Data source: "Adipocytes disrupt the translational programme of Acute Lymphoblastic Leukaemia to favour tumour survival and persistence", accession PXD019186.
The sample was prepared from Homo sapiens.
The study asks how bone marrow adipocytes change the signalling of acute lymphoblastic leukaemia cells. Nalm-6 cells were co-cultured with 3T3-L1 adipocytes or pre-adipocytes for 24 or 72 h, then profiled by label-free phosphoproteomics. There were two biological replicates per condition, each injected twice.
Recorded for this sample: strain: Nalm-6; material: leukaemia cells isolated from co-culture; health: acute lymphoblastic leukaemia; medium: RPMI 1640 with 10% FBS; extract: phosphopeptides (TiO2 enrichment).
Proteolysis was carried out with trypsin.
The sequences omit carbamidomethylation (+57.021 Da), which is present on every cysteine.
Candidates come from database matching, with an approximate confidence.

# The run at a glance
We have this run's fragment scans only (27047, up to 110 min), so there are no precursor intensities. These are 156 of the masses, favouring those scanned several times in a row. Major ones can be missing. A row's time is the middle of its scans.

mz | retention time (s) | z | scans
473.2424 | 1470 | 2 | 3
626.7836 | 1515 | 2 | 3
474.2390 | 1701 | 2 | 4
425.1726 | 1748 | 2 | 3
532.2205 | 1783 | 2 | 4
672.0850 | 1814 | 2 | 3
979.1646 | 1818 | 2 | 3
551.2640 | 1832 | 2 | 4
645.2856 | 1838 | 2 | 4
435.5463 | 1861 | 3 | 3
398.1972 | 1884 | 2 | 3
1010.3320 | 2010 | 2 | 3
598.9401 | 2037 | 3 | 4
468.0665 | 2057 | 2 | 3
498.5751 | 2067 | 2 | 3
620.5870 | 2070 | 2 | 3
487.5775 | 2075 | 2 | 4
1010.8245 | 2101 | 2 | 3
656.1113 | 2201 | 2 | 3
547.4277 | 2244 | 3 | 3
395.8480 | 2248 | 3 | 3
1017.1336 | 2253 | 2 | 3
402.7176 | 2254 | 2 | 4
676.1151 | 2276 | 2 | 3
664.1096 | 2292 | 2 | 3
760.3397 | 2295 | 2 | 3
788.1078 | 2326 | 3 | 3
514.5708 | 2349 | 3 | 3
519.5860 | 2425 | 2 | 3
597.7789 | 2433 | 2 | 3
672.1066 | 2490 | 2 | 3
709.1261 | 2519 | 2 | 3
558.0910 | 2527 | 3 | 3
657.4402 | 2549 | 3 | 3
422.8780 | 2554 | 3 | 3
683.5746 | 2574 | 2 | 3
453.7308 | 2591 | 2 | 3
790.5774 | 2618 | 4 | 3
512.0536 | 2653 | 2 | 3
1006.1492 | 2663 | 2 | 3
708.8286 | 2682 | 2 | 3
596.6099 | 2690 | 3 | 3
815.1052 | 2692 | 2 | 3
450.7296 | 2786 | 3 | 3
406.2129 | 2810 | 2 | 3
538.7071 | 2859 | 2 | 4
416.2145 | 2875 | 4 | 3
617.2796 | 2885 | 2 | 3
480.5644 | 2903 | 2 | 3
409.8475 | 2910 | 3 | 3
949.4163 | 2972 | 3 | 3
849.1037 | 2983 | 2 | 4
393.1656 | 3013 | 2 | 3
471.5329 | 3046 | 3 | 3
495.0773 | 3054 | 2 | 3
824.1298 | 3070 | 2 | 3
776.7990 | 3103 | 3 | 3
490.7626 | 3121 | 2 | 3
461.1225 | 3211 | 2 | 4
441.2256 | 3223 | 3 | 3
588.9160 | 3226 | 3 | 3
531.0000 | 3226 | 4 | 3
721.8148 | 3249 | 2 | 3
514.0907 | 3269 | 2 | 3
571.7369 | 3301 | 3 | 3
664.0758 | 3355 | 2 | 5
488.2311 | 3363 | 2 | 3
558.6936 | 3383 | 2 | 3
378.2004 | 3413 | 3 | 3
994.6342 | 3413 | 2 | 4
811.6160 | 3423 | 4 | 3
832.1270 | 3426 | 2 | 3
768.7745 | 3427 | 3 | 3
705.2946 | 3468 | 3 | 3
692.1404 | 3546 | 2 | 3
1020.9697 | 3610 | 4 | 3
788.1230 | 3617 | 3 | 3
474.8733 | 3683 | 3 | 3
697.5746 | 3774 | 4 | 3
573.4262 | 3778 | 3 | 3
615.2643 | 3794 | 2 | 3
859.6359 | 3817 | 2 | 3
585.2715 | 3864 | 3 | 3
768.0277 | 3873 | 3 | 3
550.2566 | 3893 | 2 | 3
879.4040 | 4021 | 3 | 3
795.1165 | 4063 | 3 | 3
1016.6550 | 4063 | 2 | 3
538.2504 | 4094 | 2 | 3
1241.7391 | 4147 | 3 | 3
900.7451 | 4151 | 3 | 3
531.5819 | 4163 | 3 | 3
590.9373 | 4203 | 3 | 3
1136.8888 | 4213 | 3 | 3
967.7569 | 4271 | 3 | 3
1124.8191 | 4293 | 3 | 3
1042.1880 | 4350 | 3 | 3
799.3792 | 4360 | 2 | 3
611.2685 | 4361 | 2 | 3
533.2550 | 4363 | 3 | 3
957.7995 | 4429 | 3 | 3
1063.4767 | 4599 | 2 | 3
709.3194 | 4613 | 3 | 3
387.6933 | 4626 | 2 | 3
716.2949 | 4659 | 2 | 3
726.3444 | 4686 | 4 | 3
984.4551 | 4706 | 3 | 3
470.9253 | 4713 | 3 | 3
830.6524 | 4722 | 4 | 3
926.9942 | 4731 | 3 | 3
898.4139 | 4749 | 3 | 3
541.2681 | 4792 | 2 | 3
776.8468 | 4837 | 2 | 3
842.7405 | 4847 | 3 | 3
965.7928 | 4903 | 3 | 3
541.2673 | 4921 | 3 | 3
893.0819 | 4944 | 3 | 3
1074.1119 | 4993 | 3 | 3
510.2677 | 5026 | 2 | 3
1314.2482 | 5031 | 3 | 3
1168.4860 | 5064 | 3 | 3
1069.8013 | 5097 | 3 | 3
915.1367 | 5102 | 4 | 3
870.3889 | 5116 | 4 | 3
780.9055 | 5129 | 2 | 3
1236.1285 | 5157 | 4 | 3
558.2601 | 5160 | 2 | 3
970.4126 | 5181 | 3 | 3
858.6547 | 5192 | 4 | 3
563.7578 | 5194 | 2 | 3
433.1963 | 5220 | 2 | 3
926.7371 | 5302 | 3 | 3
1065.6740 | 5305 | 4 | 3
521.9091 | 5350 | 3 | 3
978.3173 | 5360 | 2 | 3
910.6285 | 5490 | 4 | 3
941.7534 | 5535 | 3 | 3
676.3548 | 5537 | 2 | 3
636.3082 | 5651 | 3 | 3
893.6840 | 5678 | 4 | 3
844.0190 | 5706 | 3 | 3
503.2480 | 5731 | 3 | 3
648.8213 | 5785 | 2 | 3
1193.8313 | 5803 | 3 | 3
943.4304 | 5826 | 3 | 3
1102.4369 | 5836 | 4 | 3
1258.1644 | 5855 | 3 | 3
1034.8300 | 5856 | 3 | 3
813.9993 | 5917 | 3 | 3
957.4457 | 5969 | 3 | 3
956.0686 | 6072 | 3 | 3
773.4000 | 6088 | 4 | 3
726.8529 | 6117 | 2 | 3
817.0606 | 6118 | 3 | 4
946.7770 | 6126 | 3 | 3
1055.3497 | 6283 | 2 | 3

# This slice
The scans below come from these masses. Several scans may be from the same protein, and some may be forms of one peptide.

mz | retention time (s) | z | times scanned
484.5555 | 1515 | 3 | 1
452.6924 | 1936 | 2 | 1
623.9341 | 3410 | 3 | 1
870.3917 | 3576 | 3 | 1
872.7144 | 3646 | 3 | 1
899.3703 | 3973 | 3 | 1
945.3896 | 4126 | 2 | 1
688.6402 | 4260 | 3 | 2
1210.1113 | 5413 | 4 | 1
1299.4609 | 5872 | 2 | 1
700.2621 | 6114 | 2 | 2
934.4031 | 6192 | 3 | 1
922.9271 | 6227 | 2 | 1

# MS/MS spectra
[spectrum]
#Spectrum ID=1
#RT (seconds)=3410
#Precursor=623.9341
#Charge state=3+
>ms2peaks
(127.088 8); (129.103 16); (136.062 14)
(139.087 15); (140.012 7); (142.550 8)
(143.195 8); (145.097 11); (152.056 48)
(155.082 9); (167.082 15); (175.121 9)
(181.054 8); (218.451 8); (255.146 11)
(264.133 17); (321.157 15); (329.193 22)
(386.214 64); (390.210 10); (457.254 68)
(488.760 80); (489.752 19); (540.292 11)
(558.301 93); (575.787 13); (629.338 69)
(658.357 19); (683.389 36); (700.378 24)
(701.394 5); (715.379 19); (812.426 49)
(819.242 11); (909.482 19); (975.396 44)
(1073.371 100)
Peak annotations:
175.121,y1 +R
329.193,y3 +GP
386.214,y4 +G
457.254,y5 +A
558.301,y6 +T
629.338,y7 +A
700.378,y8 +A
1073.371,b11
255.146,y2-NH3
540.292,y6-H2O
390.210,y9-H2O²⁺
975.396,b11-H3PO4
127.088,GP-CO internal
155.082,GP internal
Plausible peptides:
#1 [-17.0265]-QNSGDS[+79.9663]HLGGGPAATAGGPR, toss-up
#2 [-17.0265]-QNS[+79.9663]GDSHLGGGPAATAGGPR, toss-up
Same sequence; the site is what is uncertain.

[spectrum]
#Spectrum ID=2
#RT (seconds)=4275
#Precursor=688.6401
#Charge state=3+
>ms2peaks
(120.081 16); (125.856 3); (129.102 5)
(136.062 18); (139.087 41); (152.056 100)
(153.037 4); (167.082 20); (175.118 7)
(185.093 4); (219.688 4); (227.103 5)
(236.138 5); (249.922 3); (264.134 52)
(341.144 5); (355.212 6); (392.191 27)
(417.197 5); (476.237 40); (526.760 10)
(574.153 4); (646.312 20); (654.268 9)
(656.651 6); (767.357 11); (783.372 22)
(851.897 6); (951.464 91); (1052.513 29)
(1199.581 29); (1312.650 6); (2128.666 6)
Peak annotations:
175.118,y1 +R
646.312,y5
783.372,y6 +H
392.191,y6²⁺
951.464,y8 +PA
476.237,y8²⁺
1052.513,y9 +T
526.760,y9²⁺
1199.581,y10 +F
1312.650,y11 +I
851.897,y15²⁺
167.082,b2-H3PO4
264.134,b3-H3PO4
654.268,b7-H3PO4
767.357,b8-H3PO4
185.093,PS internal
417.197,SSEI internal
120.081,Imm-F
Plausible peptides:
#1 S[+79.9663]PPSSSEIFTPAHEENVR, near certain

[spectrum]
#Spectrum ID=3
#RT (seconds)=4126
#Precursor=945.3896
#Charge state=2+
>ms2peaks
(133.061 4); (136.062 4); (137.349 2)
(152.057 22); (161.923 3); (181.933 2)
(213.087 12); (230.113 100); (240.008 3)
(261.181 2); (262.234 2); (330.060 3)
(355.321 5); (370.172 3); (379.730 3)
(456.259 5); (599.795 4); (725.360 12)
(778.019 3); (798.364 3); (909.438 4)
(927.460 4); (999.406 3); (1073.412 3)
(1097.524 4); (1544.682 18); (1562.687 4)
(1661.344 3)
Peak annotations:
133.061,y1 +N
230.113,y2 +P
456.259,b4
725.360,b7 +PGD
927.460,b9 +TT
213.087,y2-NH3
370.172,y4-H2O
909.438,b9-H2O
1097.524,b11-H3PO4
1562.687,b15-H3PO4
Plausible peptides:
#1 EGLRPGDTTS[+79.9663]TFCGTPN, long shot
#2 EGLRPGDTTSTFCGT[+79.9663]PN, long shot
#3 EGLRPGDTTST[+79.9663]FCGTPN, long shot
Same sequence; the site is what is uncertain.

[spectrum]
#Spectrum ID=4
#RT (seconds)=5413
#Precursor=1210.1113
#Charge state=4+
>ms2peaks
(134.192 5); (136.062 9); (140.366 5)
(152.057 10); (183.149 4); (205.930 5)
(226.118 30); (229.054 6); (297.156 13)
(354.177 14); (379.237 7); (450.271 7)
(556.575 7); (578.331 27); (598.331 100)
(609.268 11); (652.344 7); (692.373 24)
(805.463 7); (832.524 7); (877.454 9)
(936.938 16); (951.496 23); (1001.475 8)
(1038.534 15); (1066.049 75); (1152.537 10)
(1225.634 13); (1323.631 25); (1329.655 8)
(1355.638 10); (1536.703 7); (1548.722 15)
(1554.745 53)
Peak annotations:
598.331,y5
951.496,y8 +PQQ
1038.534,y9 +S
1329.655,y11 +YQ
692.373,b7
1548.722,b15
1225.634,b13-H3PO4
226.118,PQ internal
297.156,QAP internal
354.177,PQQ internal
379.237,PLPA internal
450.271,PPALA internal
578.331,PPALAQ internal
652.344,PQQVAQ internal
Plausible peptides:
#1 APVPQQAPS[+79.9663]PQAAPQPQQVAQPLPAQPPALAQPQYQSPQQPPQTR, long shot
#2 ILLWT[+79.9663]FVQS[+79.9663]FKALPY[+79.9663]VCLLIAMLFFIYAIIGM[+15.9949]QVFGNIK, long shot
#3 ILLWT[+79.9663]FVQS[+79.9663]FKALPYVCLLIAMLFFIY[+79.9663]AIIGM[+15.9949]QVFGNIK, long shot
#4 ILLWT[+79.9663]FVQS[+79.9663]FKALPY[+79.9663]VCLLIAM[+15.9949]LFFIYAIIGMQVFGNIK, long shot

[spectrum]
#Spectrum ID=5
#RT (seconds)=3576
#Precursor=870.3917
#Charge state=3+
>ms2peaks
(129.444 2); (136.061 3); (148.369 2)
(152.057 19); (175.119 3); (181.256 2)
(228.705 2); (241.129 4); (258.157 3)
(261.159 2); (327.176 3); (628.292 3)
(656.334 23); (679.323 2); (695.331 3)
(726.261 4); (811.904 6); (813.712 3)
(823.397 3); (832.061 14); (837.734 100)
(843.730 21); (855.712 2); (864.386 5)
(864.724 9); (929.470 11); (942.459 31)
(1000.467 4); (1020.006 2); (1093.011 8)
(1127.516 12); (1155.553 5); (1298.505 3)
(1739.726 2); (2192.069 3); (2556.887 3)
Peak annotations:
175.119,y1 +R
929.470,y9
656.334,y12²⁺ +RPE
811.904,y15²⁺ +PVD
942.459,y18²⁺ +SSS
1093.011,y20²⁺ +WD
258.157,b2 +TR
726.261,b5 +S[+79.9663]WD
1298.505,b11
1127.516,y21-H3PO4²⁺
241.129,b2-NH3
327.176,b3-H3PO4
837.734,parent-H3PO4³⁺
864.386,parent-H2O³⁺
864.724,parent-NH3³⁺
Plausible peptides:
#1 TRS[+79.9663]WDSSSPVDRPEPEAASPTTR, very likely

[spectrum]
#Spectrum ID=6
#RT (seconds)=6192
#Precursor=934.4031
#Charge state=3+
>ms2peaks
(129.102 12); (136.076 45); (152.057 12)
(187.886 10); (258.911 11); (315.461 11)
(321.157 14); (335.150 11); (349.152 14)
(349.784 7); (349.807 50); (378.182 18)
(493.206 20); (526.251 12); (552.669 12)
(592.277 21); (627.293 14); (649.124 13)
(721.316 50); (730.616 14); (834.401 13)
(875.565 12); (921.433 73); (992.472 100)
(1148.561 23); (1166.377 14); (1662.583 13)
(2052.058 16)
Peak annotations:
378.182,y3 +CAK
493.206,y4 +D
592.277,y5 +V
721.316,y6 +E
834.401,y7 +L
921.433,y8 +S
992.472,y9 +A
1148.561,y11 +GV
349.152,b4
129.102,y1-H2O
321.157,a4
136.076,Imm-Y
Plausible peptides:
#1 AGGYYLEEDTLS[+79.9663]EGSGVASLEVDCAK selected as M+1, toss-up
#2 AGGYYLEEDT[+79.9663]LSEGSGVASLEVDCAK selected as M+1, long shot
#3 AGGYYLEEDTLSEGS[+79.9663]GVASLEVDCAK selected as M+1, long shot
#4 AGGYY[+79.9663]LEEDTLSEGSGVASLEVDCAK selected as M+1, long shot
Same sequence; the site is what is uncertain.

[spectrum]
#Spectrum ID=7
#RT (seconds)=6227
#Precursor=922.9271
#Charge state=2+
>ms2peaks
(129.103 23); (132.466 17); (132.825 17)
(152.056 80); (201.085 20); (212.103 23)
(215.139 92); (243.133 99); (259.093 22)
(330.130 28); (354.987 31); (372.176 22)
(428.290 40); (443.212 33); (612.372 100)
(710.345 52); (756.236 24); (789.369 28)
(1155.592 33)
Peak annotations:
710.345,y6
243.133,b2 +LE
372.176,b3 +E
443.212,b4 +A
129.103,y1-H2O
428.290,y4-H3PO4
612.372,y6-H3PO4
215.139,a2
201.085,EA internal
259.093,EE internal
330.130,EEA internal
Plausible peptides:
#1 LEEAMSELTMPSS[+79.9663]VLK, likely
#2 LEEAMSELTMPS[+79.9663]SVLK, long shot
Same sequence; the site is what is uncertain.

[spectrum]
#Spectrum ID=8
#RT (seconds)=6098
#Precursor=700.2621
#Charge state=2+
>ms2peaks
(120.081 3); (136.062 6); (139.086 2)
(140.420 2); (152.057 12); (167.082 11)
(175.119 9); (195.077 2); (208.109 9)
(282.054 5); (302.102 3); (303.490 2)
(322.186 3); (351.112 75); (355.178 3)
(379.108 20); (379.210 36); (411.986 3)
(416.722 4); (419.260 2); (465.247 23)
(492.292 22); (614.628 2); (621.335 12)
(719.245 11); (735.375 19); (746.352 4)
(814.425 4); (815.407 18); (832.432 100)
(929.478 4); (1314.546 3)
Peak annotations: none
Plausible peptides: not identified

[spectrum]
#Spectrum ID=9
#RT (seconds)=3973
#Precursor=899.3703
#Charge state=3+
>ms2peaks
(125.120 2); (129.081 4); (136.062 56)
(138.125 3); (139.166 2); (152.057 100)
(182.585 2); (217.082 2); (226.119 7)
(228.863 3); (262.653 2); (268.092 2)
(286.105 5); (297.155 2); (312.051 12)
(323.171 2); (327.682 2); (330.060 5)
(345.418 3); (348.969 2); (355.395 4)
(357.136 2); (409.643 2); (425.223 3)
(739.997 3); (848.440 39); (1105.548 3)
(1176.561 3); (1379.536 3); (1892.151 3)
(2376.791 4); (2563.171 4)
Peak annotations:
848.440,y8
1105.548,y10 +EQ
1176.561,y11 +A
217.082,b2 +DT
286.105,b3-H3PO4
357.136,b4-H3PO4
Plausible peptides:
#1 DTS[+79.9663]ATSQSVNGS[+79.9663]PQAEQPSLESTSK, long shot
#2 DTSATS[+79.9663]QSVNGS[+79.9663]PQAEQPSLESTSK, long shot
#3 DTSATSQS[+79.9663]VNGS[+79.9663]PQAEQPSLESTSK, long shot
#4 DTSAT[+79.9663]SQSVNGS[+79.9663]PQAEQPSLESTSK, long shot
Same sequence; the site is what is uncertain.

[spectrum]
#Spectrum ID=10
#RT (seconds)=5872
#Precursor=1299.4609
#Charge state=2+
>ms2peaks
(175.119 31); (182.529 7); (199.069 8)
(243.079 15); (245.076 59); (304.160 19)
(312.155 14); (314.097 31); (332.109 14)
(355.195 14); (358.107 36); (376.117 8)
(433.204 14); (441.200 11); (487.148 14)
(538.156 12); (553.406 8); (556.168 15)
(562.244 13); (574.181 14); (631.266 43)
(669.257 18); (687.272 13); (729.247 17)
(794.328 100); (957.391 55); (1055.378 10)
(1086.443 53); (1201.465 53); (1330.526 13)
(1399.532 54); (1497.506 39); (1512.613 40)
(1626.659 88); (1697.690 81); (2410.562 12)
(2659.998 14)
Peak annotations:
175.119,y1 +R
304.160,y2 +E
433.204,y3 +E
562.244,y4 +E
729.247,y5 +S[+79.9663]
1055.378,y7 +YY
376.117,b3 +EMD
631.266,y5-H3PO4
794.328,y6-H3PO4
957.391,y7-H3PO4
1086.443,y8-H3PO4
1201.465,y9-H3PO4
1330.526,y10-H3PO4
1497.506,y11-H3PO4
243.079,b2-H2O
358.107,b3-H2O
487.148,b4-H2O
574.181,b5-H2O
687.272,b6-H2O
245.076,DE internal
314.097,DES-H2O internal
332.109,DES internal
Plausible peptides:
#1 EMDESLANLS[+79.9663]EDEYYS[+79.9663]EEER, near certain

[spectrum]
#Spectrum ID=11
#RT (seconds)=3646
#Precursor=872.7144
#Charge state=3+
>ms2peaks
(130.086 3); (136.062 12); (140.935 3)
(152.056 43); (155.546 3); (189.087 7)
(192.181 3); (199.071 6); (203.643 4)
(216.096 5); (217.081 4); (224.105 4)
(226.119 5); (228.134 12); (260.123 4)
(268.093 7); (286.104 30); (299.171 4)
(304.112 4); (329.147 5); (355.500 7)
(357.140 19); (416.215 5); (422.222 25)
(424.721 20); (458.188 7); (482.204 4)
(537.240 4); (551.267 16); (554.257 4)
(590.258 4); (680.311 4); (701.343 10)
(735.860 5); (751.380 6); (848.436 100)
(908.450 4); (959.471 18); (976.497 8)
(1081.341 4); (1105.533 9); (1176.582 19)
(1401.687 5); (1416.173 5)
Peak annotations:
422.222,y4
551.267,y5 +E
751.380,y7 +SL
848.436,y8 +P
424.721,y8²⁺
976.497,y9 +Q
1105.533,y10 +E
1176.582,y11 +A
1401.687,y13 +PQ
701.343,y13²⁺
217.081,b2 +DT
304.112,b3 +S
130.086,y1-NH3
416.215,y8-NH3²⁺
959.471,y9-NH3
735.860,y14-H3PO4²⁺
199.071,b2-H2O
286.104,b3-H2O
357.140,b4-H2O
458.188,b5-H2O
189.087,a2
216.096,SQ internal
226.119,PQ internal
260.123,TSA internal
329.147,QAE internal
554.257,PQAEQ internal
Plausible peptides:
#1 DTSATSQSVNGS[+79.9663]PQAEQPSLESTSK, likely
#2 DTSATSQS[+79.9663]VNGSPQAEQPSLESTSK, long shot
Same sequence; the site is what is uncertain.

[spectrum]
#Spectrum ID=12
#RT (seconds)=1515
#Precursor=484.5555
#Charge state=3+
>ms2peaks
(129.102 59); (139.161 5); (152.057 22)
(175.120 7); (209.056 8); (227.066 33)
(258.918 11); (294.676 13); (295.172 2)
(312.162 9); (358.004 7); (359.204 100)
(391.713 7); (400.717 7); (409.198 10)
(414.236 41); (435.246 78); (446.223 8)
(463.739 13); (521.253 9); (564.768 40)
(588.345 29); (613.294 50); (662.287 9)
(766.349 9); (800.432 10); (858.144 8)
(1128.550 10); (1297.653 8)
Peak annotations:
175.120,y1 +R
359.204,y3 +PS
588.345,y5 +TK
294.676,y5²⁺
800.432,y7 +PD
400.717,y7²⁺
662.287,y12²⁺
391.713,y7-H2O²⁺
463.739,y9-H3PO4²⁺
521.253,y10-H3PO4²⁺
1128.550,y11-H3PO4
564.768,y11-H3PO4²⁺
613.294,y12-H3PO4²⁺
295.172,b3-H2O
766.349,b8-H3PO4
414.236,TKPS internal
Plausible peptides:
#1 KPSDGS[+79.9663]PDTKPSR, near certain

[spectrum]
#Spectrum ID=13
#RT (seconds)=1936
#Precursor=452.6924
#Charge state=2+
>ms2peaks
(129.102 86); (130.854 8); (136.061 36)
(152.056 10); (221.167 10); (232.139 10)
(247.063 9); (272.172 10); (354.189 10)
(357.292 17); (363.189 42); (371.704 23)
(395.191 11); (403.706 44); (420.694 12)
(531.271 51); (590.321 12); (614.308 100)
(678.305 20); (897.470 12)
Peak annotations:
232.139,y2 +GR
531.271,y5-H3PO4
678.305,y6-H3PO4
403.706,parent-H3PO4²⁺
420.694,parent-CH4SO²⁺
Plausible peptides:
#1 KM[+15.9949]S[+79.9663]VMGR, near certain

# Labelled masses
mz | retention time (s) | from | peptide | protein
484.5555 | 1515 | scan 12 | KPSDGS[+79.9663]PDTKPSR | PRCC
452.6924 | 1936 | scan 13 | KM[+15.9949]S[+79.9663]VMGR | POGZ
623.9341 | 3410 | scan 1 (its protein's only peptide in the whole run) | [-17.0265]-QNSGDS[+79.9663]HLGGGPAATAGGPR (site uncertain) | SCML4 (rests on one peptide)
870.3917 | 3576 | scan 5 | TRS[+79.9663]WDSSSPVDRPEPEAASPTTR | ZC3HC1
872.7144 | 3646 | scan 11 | DTSATSQSVNGS[+79.9663]PQAEQPSLESTSK (uncertain) | ZC3HC1, if the peptide is right
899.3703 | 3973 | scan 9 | DTS[+79.9663]ATSQSVNGS[+79.9663]PQAEQPSLESTSK (only a guess) | ZC3HC1, if the peptide is right
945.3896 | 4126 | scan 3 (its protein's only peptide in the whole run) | EGLRPGDTTS[+79.9663]TFCGTPN (site uncertain) | PRKCI (rests on one peptide)
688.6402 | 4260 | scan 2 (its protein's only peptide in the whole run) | S[+79.9663]PPSSSEIFTPAHEENVR | MCRIP1 (rests on one peptide)
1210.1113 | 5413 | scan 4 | APVPQQAPS[+79.9663]PQAAPQPQQVAQPLPAQPPALAQPQYQSPQQPPQTR (only a guess) | -
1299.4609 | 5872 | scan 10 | EMDESLANLS[+79.9663]EDEYYS[+79.9663]EEER | KDM1A
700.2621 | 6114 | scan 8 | not assigned | -
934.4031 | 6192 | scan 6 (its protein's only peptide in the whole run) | AGGYYLEEDTLS[+79.9663]EGSGVASLEVDCAK selected as M+1 (site uncertain) | ARHGAP30 (rests on one peptide)
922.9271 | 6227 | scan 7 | LEEAMSELTMPSS[+79.9663]VLK (site uncertain) | TTC7A